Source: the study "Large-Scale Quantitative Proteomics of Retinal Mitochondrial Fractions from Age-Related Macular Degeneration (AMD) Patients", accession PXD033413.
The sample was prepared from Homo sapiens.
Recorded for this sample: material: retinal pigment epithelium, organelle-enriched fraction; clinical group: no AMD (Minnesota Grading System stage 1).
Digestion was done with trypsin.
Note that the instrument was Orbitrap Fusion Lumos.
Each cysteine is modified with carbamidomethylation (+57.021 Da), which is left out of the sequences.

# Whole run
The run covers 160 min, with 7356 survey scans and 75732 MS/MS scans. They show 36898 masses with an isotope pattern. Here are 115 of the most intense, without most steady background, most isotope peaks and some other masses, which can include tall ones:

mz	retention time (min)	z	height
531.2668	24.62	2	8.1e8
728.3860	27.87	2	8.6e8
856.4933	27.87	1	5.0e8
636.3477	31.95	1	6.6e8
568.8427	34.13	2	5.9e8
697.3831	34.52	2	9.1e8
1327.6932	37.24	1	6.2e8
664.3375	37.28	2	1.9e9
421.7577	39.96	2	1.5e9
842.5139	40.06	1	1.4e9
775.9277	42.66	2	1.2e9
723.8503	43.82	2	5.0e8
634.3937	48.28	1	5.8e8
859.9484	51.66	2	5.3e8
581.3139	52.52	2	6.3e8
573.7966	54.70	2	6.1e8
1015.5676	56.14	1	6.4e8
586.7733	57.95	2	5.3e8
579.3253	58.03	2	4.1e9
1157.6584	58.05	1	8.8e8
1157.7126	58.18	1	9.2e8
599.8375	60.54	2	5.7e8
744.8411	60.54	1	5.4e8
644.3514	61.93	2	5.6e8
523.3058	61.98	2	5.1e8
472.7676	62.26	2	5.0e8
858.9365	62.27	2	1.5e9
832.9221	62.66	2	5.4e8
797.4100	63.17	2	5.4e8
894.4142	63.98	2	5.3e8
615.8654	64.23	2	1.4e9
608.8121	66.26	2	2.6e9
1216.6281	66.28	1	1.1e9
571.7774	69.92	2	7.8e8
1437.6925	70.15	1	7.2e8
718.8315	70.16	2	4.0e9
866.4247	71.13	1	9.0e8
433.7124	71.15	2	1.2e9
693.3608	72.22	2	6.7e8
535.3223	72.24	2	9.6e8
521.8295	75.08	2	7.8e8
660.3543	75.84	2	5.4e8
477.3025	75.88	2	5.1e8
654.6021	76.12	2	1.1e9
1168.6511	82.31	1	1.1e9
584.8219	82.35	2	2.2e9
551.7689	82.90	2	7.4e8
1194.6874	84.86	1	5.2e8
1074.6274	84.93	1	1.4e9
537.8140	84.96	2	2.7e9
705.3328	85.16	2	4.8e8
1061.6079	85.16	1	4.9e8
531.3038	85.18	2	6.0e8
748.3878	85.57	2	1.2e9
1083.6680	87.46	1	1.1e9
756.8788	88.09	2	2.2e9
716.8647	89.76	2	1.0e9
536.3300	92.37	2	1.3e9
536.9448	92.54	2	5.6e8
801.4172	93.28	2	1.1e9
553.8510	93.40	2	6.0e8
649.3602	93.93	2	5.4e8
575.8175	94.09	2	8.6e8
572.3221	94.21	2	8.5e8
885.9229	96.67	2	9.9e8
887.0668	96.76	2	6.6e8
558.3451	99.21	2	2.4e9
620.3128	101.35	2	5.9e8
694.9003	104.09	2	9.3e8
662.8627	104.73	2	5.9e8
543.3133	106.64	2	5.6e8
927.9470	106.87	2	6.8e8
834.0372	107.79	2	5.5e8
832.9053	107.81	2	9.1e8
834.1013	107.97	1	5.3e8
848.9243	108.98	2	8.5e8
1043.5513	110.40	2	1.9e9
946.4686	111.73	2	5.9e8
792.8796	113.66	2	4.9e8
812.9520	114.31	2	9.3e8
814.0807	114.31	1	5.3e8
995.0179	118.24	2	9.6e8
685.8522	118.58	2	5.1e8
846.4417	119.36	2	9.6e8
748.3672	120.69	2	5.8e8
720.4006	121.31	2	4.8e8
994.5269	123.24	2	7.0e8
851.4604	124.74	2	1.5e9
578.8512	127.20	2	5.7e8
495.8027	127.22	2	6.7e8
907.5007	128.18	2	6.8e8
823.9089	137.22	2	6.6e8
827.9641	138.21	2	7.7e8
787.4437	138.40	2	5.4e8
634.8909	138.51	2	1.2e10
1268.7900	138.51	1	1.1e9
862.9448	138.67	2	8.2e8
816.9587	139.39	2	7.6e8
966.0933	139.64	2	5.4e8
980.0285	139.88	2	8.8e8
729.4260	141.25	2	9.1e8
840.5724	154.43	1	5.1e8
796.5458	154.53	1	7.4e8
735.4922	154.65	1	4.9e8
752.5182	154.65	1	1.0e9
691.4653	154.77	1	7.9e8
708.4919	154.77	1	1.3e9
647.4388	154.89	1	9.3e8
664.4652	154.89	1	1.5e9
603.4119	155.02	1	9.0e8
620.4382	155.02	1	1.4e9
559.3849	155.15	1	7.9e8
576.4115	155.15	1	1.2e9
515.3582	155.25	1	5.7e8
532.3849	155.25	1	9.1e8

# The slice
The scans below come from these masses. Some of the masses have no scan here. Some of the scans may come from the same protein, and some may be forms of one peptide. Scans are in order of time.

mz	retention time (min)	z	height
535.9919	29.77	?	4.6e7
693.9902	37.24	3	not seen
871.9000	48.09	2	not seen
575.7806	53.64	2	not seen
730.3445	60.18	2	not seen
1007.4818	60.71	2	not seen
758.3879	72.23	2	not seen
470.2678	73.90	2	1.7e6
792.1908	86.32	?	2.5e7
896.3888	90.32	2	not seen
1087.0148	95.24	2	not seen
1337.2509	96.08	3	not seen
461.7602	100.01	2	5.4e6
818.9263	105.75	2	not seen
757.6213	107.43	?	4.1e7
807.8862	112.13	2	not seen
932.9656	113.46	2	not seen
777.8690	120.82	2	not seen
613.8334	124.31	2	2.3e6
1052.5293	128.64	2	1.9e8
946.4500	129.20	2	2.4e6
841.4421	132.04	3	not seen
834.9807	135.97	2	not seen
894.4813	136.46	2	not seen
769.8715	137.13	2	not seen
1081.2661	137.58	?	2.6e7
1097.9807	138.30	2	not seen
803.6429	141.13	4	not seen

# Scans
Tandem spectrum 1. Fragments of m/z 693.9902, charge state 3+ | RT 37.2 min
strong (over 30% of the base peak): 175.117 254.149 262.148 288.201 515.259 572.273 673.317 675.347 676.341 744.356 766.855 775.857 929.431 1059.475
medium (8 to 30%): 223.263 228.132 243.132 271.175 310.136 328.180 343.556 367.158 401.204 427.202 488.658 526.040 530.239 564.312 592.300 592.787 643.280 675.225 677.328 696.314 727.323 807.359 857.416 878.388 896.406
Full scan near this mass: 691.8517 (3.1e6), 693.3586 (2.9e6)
Ion assignments: 175.117 y1 +R, 515.259 y5, 572.273 y6 +G, 673.317 y7 +T, 744.356 y8 +A, 929.431 y10 +GQ, 592.787 y13++ +PSA, 727.323 y16++ +PDG, 775.857 y17++ +P, 401.204 b4, 530.239 b5 +E, 896.406 b9, 766.855 y17-H2O++, 254.149 b3-H2O, 878.388 b9-H2O, 243.132 internal-LE, 310.136 internal-PPD, 367.158 internal-PPDG
Plausible peptides: {"ASLEEPPDGPSAGQATGPGEGR": 0.90}

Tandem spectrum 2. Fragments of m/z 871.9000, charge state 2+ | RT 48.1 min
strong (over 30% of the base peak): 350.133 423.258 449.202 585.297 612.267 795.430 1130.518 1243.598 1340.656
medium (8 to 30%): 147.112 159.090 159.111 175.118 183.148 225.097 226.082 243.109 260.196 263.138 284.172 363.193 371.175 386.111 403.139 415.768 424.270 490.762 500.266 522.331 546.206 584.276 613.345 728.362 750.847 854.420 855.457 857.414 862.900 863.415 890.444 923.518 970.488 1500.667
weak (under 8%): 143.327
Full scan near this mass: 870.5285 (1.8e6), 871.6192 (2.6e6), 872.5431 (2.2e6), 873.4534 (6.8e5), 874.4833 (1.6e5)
Ion assignments: 175.118 y1 +R, 363.193 y3 +TS, 500.266 y4 +H, 613.345 y5 +I, 728.362 y6 +D, 857.414 y7 +E, 970.488 y8 +L, 1130.518 y9 +C, 1243.598 y10 +I, 1340.656 y11 +P, 1500.667 y12 +C, 750.847 y12++, 243.109 b2 +QN, 403.139 b3 +C, 225.097 b2-H2O, 226.082 b2-NH3, 386.111 b3-NH3, 862.900 parent-H2O++, 371.175 internal-CPI
Plausible peptides: {"QNCPICLEDIHTSR": 0.99}

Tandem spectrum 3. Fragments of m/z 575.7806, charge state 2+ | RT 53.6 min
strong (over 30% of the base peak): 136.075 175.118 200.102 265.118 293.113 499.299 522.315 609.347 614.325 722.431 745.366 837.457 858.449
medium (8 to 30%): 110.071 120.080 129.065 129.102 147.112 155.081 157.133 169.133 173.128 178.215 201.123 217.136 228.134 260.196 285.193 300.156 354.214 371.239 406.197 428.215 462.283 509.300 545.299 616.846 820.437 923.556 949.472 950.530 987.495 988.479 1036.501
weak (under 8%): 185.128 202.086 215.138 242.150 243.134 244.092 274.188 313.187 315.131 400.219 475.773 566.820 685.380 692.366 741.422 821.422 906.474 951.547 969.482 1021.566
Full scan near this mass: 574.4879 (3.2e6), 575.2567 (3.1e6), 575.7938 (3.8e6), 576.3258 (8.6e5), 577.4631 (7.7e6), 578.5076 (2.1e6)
Ion assignments: 175.118 y1 +R, 274.188 y2 +V, 371.239 y3 +P, 499.299 y5 +GA, 614.325 y6 +D, 745.366 y7 +M, 858.449 y8 +I, 987.495 y9 +E, 293.113 b2 +YE, 406.197 b3 +I, 354.214 y3-NH3, 969.482 y9-H2O, 265.118 a2, 215.138 internal-EI-CO, 243.134 internal-EI, 244.092 internal-DGA, 136.075 imm Y
Plausible peptides: {"YEIMDGAPVR": 0.99}
Probably co-isolated: GAALDLSPLHR (2+), giving 129.065 b2, 200.102 b3, 313.187 b4, 428.215 b5, 522.315 y4, 609.347 y5, 722.431 y6, 837.457 y7

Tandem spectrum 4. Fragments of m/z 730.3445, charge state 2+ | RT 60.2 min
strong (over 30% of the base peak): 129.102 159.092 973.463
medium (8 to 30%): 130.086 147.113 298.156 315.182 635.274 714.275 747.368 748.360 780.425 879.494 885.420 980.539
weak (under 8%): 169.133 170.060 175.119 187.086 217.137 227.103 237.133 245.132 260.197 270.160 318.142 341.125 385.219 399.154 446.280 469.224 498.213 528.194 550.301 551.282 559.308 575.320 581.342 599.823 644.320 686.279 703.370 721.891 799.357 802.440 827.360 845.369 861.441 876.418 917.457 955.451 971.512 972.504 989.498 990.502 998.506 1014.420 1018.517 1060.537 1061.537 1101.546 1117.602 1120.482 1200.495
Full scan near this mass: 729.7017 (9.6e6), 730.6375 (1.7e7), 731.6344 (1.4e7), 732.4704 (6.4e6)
Ion assignments: 147.113 y1 +K, 260.197 y2 +L, 446.280 y3 +W, 575.320 y4 +E, 747.368 y6 +GD, 876.418 y7 +E, 973.463 y8 +P, 1101.546 y9 +K, 551.282 y9++, 644.320 y10++ +W, 1014.420 b9, 1200.495 b10 +W, 129.102 y1-H2O, 130.086 y1-NH3, 955.451 y8-H2O, 341.125 b3-H2O, 469.224 b4-H2O, 227.103 internal-PE, 315.182 internal-WK, 399.154 internal-PEGD, 528.194 internal-PEGDE, 714.275 internal-PEGDEW, 159.092 imm W
Plausible peptides: {"GDWKPEGDEWLK": 0.99}
Probably co-isolated: RVEPVCSGLQAQILHCYR (3+), giving 175.119 y1, 385.219 b3, 498.213 y3, 581.342 b5, 635.274 y4, 748.360 y5, 861.441 y6, 885.420 b8, 989.498 y7, 998.506 b9, 1060.537 y8

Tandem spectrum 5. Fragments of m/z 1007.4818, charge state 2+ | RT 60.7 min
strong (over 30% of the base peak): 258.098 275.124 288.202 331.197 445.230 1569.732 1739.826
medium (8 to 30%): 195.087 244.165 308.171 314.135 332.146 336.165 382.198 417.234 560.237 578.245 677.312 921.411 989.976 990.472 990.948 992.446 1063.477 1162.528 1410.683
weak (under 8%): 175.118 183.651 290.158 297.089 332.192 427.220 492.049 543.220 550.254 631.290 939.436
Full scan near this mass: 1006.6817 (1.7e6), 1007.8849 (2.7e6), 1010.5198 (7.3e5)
Ion assignments: 175.118 y1 +R, 288.202 y2 +L, 921.411 y8, 992.446 y9 +A, 1063.477 y10 +A, 1569.732 y14, 1739.826 y16 +GI, 275.124 b2 +HH, 332.146 b3 +G, 445.230 b4 +I, 314.135 b3-H2O, 427.220 b4-H2O, 417.234 a4, 195.087 internal-HG, 308.171 internal-HGI
Plausible peptides: {"HHGIPFYVAAPSSSCDLR": 0.90}

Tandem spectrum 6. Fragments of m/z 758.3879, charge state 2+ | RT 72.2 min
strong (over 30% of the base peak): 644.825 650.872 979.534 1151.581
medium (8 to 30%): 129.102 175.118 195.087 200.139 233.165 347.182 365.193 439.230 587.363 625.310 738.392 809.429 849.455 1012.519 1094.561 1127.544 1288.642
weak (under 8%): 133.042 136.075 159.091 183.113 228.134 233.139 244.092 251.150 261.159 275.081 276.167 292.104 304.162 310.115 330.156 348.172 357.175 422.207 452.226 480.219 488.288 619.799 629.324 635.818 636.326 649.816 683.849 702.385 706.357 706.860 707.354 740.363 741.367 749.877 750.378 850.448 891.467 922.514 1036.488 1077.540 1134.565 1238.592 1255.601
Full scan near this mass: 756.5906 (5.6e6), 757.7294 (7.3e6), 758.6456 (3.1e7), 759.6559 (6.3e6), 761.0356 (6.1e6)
Ion assignments: 175.118 y1 +R, 276.167 y2 +T, 439.230 y3 +Y, 625.310 y4 +W, 738.392 y5 +L, 809.429 y6 +A, 922.514 y7 +I, 979.534 y8 +G, 1094.561 y9 +D, 1151.581 y10 +G, 1288.642 y11 +H, 644.825 y11++, 228.134 b2 +NL, 365.193 b3 +H, 891.467 b9, 1077.540 b10 +W, 1134.565 y10-NH3, 635.818 y11-H2O++, 347.182 b3-H2O, 200.139 a2, 749.877 parent-NH3++, 195.087 internal-HG, 251.150 internal-LH, 310.115 internal-HGD, 357.175 internal-DGIA, 136.075 imm Y, 159.091 imm W, 750.378 parent-NH3++ M+1
Plausible peptides: {"NLHGDGIALWYTR": 0.99}

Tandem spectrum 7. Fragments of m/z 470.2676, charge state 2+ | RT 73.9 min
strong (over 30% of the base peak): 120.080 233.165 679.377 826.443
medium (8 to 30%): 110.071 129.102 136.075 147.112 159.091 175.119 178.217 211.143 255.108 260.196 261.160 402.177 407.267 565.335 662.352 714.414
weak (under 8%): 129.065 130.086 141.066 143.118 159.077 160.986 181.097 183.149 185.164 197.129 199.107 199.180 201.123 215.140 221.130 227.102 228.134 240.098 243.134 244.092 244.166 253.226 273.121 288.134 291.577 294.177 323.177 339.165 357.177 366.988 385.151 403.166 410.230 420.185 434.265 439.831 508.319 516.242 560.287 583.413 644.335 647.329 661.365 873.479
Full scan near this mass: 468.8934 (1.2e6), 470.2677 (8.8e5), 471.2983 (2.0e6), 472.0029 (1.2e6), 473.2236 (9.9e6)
Ion assignments: 147.112 y1 +K, 260.196 y2 +L, 407.267 y3 +F, 508.319 y4 +T, 565.335 y5 +G, 679.377 y6 +N, 826.443 y7 +F, 261.160 b2 +LF, 129.102 y1-H2O, 130.086 y1-NH3, 661.365 y6-H2O, 662.352 y6-NH3, 516.242 b5-NH3, 233.165 a2, 141.066 internal-GT-H2O, 159.077 internal-GT, 255.108 internal-NGT-H2O, 273.121 internal-NGT, 420.185 internal-FNGT, 120.080 imm F
Plausible peptides: {"LFNGTFLK": 0.99}

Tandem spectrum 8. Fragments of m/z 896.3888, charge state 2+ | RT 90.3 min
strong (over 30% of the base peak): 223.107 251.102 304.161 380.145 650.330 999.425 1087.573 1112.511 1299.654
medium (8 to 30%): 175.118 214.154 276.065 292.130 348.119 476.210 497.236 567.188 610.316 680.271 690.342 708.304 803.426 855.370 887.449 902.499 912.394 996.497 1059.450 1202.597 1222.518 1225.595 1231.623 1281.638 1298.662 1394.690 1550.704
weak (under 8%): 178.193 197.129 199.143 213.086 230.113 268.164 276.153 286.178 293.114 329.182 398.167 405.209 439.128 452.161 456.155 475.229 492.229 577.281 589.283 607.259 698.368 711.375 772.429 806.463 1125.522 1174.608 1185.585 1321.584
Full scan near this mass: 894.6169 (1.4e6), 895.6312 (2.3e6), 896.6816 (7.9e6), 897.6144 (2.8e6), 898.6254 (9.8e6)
Ion assignments: 276.153 y2 +EK, 492.229 y4 +SE, 607.259 y5 +D, 708.304 y6 +T, 855.370 y7 +F, 912.394 y8 +G, 999.425 y9 +S, 1112.511 y10 +I, 1225.595 y11 +I, 276.065 b2 +DC, 439.128 b3 +Y, 567.188 b4 +Q, 680.271 b5 +I
Plausible peptides: {"DCYQIISGFTDSEEK": 0.99}
Probably co-isolated: VVSIYGSSIDVELQQR (2+), giving 175.118 y1, 199.143 b2, 286.178 b3, 772.429 y6, 1087.573 y9, 1174.608 y10, 1231.623 y11, 1394.690 y12

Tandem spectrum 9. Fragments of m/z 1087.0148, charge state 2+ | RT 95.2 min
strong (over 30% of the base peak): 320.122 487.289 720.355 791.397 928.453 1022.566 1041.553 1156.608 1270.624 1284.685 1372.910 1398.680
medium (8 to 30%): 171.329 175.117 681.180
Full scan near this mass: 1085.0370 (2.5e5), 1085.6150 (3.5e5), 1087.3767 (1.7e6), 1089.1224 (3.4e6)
Ion assignments: 175.117 y1 +R, 720.355 y7, 791.397 y8 +A, 928.453 y9 +H, 1041.553 y10 +I, 1270.624 y12 +ND, 1398.680 y13 +Q, 320.122 b3 +DGF
Plausible peptides: {"DGFVQDIQNDIHASSSLNGR": 0.90}

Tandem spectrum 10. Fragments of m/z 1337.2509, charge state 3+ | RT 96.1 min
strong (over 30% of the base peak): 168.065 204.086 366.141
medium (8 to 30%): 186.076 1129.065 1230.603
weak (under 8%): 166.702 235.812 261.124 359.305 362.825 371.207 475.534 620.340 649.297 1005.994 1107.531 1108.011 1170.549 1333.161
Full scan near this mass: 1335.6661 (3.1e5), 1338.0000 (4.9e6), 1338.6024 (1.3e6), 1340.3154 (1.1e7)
Ion assignments: 371.207 y3 +HSK, 649.297 y5 +YD, 1005.994 y18++, 620.340 b5, 168.065 HexNAc-2H2O oxonium, 186.076 HexNAc-H2O oxonium, 204.086 HexNAc oxonium, 366.141 HexHexNAc oxonium, 1129.065 Y0++, 1230.603 Y1++, 261.124 internal-PY
Plausible peptides: {"VFPYISVMVNNGSLSYDHSK carrying about 1753 Da of N-glycan of unsettled composition": 0.90}

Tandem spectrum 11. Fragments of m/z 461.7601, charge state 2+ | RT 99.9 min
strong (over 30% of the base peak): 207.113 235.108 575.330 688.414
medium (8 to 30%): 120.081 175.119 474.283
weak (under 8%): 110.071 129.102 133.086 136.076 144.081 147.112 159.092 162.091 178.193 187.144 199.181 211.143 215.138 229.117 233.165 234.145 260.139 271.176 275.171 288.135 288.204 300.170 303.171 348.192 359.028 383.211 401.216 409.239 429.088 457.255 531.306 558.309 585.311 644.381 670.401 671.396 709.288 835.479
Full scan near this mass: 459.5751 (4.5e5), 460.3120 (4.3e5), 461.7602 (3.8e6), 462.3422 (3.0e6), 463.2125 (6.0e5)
Ion assignments: 175.119 y1 +R, 288.204 y2 +L, 474.283 y3 +W, 575.330 y4 +T, 688.414 y5 +I, 835.479 y6 +F, 235.108 b2 +SF, 348.192 b3 +I, 271.176 y2-NH3, 457.255 y3-NH3, 558.309 y4-NH3, 670.401 y5-H2O, 409.239 y6-H2O++, 207.113 a2, 187.144 internal-IT-CO, 215.138 internal-IT, 260.139 internal-TW-CO, 288.135 internal-TW, 300.170 internal-WL, 383.211 internal-ITW-H2O, 401.216 internal-ITW, 120.081 imm F, 159.092 imm W
Plausible peptides: {"SFITWLR": 0.99}

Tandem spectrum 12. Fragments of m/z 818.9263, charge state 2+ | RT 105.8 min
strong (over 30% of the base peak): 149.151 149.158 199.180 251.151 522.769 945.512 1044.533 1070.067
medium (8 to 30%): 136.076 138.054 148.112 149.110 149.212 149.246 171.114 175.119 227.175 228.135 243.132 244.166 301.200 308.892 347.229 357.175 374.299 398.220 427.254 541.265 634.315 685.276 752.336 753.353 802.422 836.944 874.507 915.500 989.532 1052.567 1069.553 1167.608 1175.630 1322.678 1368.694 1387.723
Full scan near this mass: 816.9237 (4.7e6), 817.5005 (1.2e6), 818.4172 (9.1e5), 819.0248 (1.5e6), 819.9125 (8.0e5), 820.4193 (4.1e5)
Ion assignments: 175.119 y1 +R, 802.422 y6, 915.500 y7 +L, 1052.567 y8 +H, 1167.608 y9 +D, 243.132 b2 +IE, 357.175 b3 +N, 136.076 imm Y
Plausible peptides: {"IENIDHLGFFIYR": 0.90}

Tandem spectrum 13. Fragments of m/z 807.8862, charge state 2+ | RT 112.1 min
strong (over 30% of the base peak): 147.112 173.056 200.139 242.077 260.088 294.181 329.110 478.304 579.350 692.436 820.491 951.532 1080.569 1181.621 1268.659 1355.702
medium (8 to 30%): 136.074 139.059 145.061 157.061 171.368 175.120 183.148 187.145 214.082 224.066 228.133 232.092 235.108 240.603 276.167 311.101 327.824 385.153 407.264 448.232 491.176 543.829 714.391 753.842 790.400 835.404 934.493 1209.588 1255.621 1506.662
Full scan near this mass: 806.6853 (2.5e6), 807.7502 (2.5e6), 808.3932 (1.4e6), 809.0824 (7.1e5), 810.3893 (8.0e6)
Ion assignments: 147.112 y1 +K, 294.181 y2 +F, 407.264 y3 +I, 478.304 y4 +A, 579.350 y5 +T, 692.436 y6 +L, 820.491 y7 +Q, 951.532 y8 +M, 1080.569 y9 +E, 1181.621 y10 +T, 1268.659 y11 +S, 1355.702 y12 +S, 173.056 b2 +DG, 260.088 b3 +S, 242.077 b3-H2O, 329.110 b4-H2O, 145.061 a2, 232.092 a3
Plausible peptides: {"DGSSSTEMQLTAIFK": 0.99}

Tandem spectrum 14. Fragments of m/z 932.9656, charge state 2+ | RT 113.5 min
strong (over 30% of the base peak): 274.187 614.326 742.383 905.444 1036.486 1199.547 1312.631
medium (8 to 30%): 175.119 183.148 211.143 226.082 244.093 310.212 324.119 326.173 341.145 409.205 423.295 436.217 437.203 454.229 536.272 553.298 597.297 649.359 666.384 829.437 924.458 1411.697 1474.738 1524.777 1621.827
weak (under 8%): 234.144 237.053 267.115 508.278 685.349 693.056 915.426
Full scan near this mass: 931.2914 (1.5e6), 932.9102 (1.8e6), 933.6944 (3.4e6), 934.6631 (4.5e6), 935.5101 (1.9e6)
Ion assignments: 175.119 y1 +R, 274.187 y2 +V, 614.326 y5 +PQD, 742.383 y7 +GA, 905.444 y8 +Y, 1036.486 y9 +M, 1199.547 y10 +Y, 1312.631 y11 +L, 1411.697 y12 +V, 1524.777 y13 +L, 1621.827 y14 +P, 244.093 b2 +QD, 341.145 b3 +P, 454.229 b4 +L, 553.298 b5 +V, 666.384 b6 +L, 829.437 b7 +Y, 597.297 y5-NH3, 226.082 b2-H2O, 324.119 b3-NH3, 436.217 b4-H2O, 437.203 b4-NH3, 536.272 b5-NH3, 649.359 b6-NH3, 924.458 parent-NH3++, 183.148 internal-PL-CO, 211.143 internal-PL, 310.212 internal-PLV, 423.295 internal-PLVL
Plausible peptides: {"QDPLVLYMYGAPQDVR": 0.99}

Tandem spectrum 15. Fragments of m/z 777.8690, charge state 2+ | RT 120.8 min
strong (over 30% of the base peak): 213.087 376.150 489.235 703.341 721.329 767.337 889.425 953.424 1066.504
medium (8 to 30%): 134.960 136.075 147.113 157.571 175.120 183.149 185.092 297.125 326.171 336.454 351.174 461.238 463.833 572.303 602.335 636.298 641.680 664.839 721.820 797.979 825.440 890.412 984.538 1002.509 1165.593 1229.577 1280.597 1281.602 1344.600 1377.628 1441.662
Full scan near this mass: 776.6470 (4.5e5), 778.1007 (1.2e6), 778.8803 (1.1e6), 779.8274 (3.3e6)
Ion assignments: 147.113 y1 +K, 351.174 y3 +GM[Oxidation], 636.298 y6 +GLD, 767.337 y7 +M, 953.424 y8 +W, 1066.504 y9 +L, 1229.577 y10 +Y, 1344.600 y11 +D, 1441.662 y12 +P, 721.329 y12++, 326.171 b3 +IPD, 489.235 b4 +Y, 572.303 y6-CH4SO, 703.341 y7-CH4SO, 889.425 y8-CH4SO, 1002.509 y9-CH4SO, 1280.597 y11-CH4SO, 183.149 a2, 461.238 a4, 185.092 internal-PD-CO, 213.087 internal-PD, 376.150 internal-PDY, 136.075 imm Y, 1281.602 y11-CH4SO M+1
Plausible peptides: {"IPDYLWMGLDGM[Oxidation]K": 0.99}

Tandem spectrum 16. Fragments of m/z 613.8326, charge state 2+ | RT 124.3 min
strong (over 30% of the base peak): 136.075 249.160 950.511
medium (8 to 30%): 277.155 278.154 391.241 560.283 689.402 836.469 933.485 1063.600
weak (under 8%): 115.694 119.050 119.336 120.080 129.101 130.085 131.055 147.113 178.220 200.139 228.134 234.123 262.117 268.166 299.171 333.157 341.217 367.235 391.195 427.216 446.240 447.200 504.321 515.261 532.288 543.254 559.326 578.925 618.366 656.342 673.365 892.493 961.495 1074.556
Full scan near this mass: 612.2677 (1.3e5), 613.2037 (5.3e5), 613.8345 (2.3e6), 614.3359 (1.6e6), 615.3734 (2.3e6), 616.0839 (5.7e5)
Ion assignments: 147.113 y1 +K, 278.154 y2 +M, 391.241 y3 +I, 504.321 y4 +L, 618.366 y5 +N, 689.402 y6 +A, 836.469 y7 +F, 950.511 y8 +N, 1063.600 y9 +L, 277.155 b2 +YL, 391.195 b3 +N, 129.101 y1-H2O, 130.085 y1-NH3, 933.485 y8-NH3, 249.160 a2, 200.139 internal-LN-CO, 228.134 internal-LN, 234.123 internal-NF-CO, 262.117 internal-NF, 299.171 internal-ANL, 333.157 internal-NFA, 341.217 internal-NLI, 446.240 internal-LNFA, 447.200 internal-NFAN, 120.080 imm F, 136.075 imm Y
Plausible peptides: {"YLNFANLIMK": 0.99}

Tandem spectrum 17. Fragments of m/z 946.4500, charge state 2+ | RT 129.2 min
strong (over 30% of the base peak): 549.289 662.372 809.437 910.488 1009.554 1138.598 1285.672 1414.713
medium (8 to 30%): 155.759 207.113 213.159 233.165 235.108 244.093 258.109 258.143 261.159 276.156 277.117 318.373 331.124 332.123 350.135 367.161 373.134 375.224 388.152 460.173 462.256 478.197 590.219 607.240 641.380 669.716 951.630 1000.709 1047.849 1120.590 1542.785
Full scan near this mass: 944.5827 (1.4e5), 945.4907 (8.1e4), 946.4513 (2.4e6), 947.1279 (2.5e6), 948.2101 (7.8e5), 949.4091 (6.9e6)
Ion assignments: 276.156 y2 +EK, 375.224 y3 +V, 462.256 y4 +S, 549.289 y5 +S, 662.372 y6 +L, 809.437 y7 +F, 910.488 y8 +T, 1009.554 y9 +V, 1138.598 y10 +E, 1285.672 y11 +F, 1414.713 y12 +E, 235.108 b2 +FS, 350.135 b3 +D, 478.197 b4 +Q, 607.240 b5 +E, 258.143 y2-H2O, 1120.590 y10-H2O, 332.123 b3-H2O, 207.113 a2, 233.165 internal-FL-CO, 244.093 internal-DQ, 258.109 internal-QE, 261.159 internal-FL, 277.117 internal-EF, 331.124 internal-SDQ, 373.134 internal-DQE
Plausible peptides: {"FSDQEFEVTFLSSVEK": 0.99}

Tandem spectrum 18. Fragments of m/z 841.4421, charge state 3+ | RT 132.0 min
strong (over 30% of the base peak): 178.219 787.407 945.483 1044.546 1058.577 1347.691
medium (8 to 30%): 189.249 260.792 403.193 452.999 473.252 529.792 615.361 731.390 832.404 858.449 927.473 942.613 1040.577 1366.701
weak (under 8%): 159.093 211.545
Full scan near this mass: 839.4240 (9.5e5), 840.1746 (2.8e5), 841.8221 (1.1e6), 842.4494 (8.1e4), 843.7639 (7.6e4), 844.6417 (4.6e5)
Ion assignments: 615.361 y5, 787.407 y7 +GD, 858.449 y8 +A, 1044.546 y10 +VS, 832.404 b7, 945.483 b8 +L, 473.252 b8++, 1058.577 b9 +L, 529.792 b9++, 403.193 b3-H2O, 927.473 b8-H2O, 1040.577 b9-H2O, 1347.691 b12-H2O, 731.390 b13-NH3++, 159.093 imm W
Plausible peptides: {"HPWPTNVLLYGSLVSAGDALQQR": 0.90}

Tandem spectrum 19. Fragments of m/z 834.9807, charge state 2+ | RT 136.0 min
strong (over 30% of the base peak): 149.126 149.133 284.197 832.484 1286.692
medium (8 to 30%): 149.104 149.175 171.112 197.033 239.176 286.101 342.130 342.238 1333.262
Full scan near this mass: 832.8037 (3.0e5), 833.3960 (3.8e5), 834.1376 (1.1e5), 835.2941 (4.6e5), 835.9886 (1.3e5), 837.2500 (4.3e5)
Ion assignments: 832.484 y8, 1286.692 y12, 171.112 b2 +VA, 284.197 b3 +L, 342.130 internal-PED
Plausible peptides: {"VALVPEDIPAGSIIFK": 0.90}

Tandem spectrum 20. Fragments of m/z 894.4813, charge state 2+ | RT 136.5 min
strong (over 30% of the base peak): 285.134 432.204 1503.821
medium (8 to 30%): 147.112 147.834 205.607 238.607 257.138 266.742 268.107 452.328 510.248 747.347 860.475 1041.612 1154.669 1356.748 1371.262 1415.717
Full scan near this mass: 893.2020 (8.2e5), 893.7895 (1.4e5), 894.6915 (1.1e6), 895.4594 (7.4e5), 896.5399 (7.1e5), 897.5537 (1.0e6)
Ion assignments: 147.112 y1 +K, 1041.612 y9, 1356.748 y12 +SDL, 1503.821 y13 +F, 285.134 b2 +FH, 432.204 b3 +F, 747.347 b6 +SDL, 257.138 a2
Plausible peptides: {"FHFSDLPLTELELVK": 0.90}

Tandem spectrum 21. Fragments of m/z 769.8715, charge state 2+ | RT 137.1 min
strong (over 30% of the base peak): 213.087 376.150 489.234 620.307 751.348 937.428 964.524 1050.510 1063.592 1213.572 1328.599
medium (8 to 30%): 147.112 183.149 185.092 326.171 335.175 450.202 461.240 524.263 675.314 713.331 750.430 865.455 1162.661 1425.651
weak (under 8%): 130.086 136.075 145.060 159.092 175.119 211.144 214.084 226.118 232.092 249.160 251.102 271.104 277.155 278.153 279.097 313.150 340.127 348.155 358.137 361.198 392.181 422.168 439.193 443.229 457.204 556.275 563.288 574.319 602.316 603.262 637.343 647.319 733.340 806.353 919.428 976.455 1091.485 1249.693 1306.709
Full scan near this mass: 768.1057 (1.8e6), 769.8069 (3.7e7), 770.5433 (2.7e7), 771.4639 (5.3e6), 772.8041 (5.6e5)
Relative to scan 15, the neutral mass is about 16.00 Da lighter. Recurring here: scan 15's b3, b4 and y1. Shifted by that mass: scan 15's y3 to 335.175, y6 to 620.307, y7 to 751.348, y8 to 937.428, y9 to 1050.510.
Ion assignments: 147.112 y1 +K, 278.153 y2 +M, 335.175 y3 +G, 450.202 y4 +D, 563.288 y5 +L, 620.307 y6 +G, 751.348 y7 +M, 937.428 y8 +W, 1050.510 y9 +L, 1213.572 y10 +Y, 1328.599 y11 +D, 1425.651 y12 +P, 713.331 y12++, 211.144 b2 +IP, 326.171 b3 +D, 489.234 b4 +Y, 602.316 b5 +L, 919.428 b7 +WM, 976.455 b8 +G, 130.086 y1-NH3, 733.340 y7-H2O, 183.149 a2, 461.240 a4, 574.319 a5, 185.092 internal-PD-CO, 213.087 internal-PD, 249.160 internal-YL-CO, 251.102 internal-DY-CO, 277.155 internal-YL, 279.097 internal-DY, 376.150 internal-PDY, 392.181 internal-DYL, 675.314 internal-PDYLW, 806.353 internal-PDYLWM, 136.075 imm Y, 159.092 imm W
Plausible peptides: {"IPDYLWMGLDGMK": 0.99}
Probably co-isolated: GSSGSVVVDLLYWR (2+), giving 145.060 b2, 175.119 y1, 232.092 b3, 361.198 y2, 524.263 y3, 637.343 y4, 750.430 y5, 865.455 y6, 964.524 y7, 1063.592 y8, 1162.661 y9, 1249.693 y10, 1306.709 y11

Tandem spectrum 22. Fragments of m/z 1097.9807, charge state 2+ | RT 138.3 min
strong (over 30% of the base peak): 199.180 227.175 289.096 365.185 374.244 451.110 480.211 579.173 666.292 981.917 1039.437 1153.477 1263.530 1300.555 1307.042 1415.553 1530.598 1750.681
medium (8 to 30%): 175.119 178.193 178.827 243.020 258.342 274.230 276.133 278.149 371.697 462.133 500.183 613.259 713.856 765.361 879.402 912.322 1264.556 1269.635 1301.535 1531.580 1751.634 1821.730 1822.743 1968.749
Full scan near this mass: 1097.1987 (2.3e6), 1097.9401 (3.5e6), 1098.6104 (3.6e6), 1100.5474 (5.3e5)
Ion assignments: 365.185 y3 +SMK, 480.211 y4 +D, 666.292 y5 +W, 765.361 y6 +V, 879.402 y7 +N, 1039.437 y8 +C, 1153.477 y9 +N, 1300.555 y10 +F, 1530.598 y12 +DD, 1750.681 y14 +GY, 1821.730 y15 +A, 227.175 b2 +LL, 374.244 b3 +F, 199.180 a2, 276.133 internal-FAG, 1822.743 y15 M+1
Plausible peptides: {"LLFAGYDDFNCNVWDSMK": 0.99}

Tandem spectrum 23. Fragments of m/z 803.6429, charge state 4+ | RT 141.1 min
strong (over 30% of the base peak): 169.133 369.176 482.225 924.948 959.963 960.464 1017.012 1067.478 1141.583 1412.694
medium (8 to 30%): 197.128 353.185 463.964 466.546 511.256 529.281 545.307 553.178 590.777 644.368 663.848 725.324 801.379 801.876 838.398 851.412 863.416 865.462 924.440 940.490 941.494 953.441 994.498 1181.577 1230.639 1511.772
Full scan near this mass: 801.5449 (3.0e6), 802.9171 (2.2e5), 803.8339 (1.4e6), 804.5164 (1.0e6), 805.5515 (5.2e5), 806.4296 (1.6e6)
Ion assignments: 960.464 y7, 663.848 y10++ +IRP, 801.379 y12++ +CD, 924.440 y14++ +FV, 959.963 y15++ +A, 725.324 b6, 838.398 b7 +L, 953.441 b8 +D, 1067.478 b9 +N, 590.777 b10++ +L, 1511.772 b13 +LAF, 801.876 y12++ M+1, 924.948 y14++ M+1
Plausible peptides: {"[Gln->pyro-Glu]-QNRDEVLDNLLAFVCDIRPEIHENYR": 0.90}

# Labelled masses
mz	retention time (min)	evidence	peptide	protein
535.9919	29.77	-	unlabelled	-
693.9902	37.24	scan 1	ASLEEPPDGPSAGQATGPGEGR	PTDSS2
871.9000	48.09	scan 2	QNCPICLEDIHTSR	RCHY1
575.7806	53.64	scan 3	YEIMDGAPVR	VPS26B
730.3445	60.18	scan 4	GDWKPEGDEWLK	TMEM38B
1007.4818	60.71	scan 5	HHGIPFYVAAPSSSCDLR	MRI1
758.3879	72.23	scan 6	NLHGDGIALWYTR	LMAN2
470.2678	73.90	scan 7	LFNGTFLK	CCZ1
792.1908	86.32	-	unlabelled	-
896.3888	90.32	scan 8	DCYQIISGFTDSEEK	FGD4
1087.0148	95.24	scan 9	DGFVQDIQNDIHASSSLNGR	ACBD5
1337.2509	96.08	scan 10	VFPYISVMVNNGSLSYDHSK carrying about 1753 Da of N-glycan of unsettled composition	LMAN2
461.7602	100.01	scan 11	SFITWLR	SEC24B
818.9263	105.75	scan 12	IENIDHLGFFIYR	ITM2B
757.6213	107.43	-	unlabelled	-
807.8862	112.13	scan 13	DGSSSTEMQLTAIFK	IMPG1
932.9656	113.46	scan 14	QDPLVLYMYGAPQDVR	FGD4
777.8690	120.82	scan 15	IPDYLWMGLDGM[Oxidation]K	LSS
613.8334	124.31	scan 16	YLNFANLIMK	PDE6A
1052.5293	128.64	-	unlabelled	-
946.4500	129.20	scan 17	FSDQEFEVTFLSSVEK	ALG11
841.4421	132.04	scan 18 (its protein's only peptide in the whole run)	HPWPTNVLLYGSLVSAGDALQQR	MPV17L (rests on one peptide)
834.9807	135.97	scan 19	VALVPEDIPAGSIIFK	CDHR1
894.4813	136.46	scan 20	FHFSDLPLTELELVK	PDE6A
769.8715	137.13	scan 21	IPDYLWMGLDGMK	LSS
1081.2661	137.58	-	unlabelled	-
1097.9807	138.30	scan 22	LLFAGYDDFNCNVWDSMK	GNB3
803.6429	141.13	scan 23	[Gln->pyro-Glu]-QNRDEVLDNLLAFVCDIRPEIHENYR	ATP6V1G1

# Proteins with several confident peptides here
- Scans 6 and 10: 2 peptides of Vesicular integral-membrane protein VIP36 (LMAN2, Q12907). These scans cover residues 127-139 and 173-192 of its 356 residues.
- Scans 8 and 14: 2 peptides of FYVE, RhoGEF and PH domain-containing protein 4 (FGD4, Q96M96). These scans cover residues 613-627 and 669-684 of its 766 residues.
- Scans 16 and 20: 2 peptides of Rod cGMP-specific 3',5'-cyclic phosphodiesterase subunit alpha (PDE6A, P16499). These scans cover residues 214-223 and 506-520 of its 860 residues.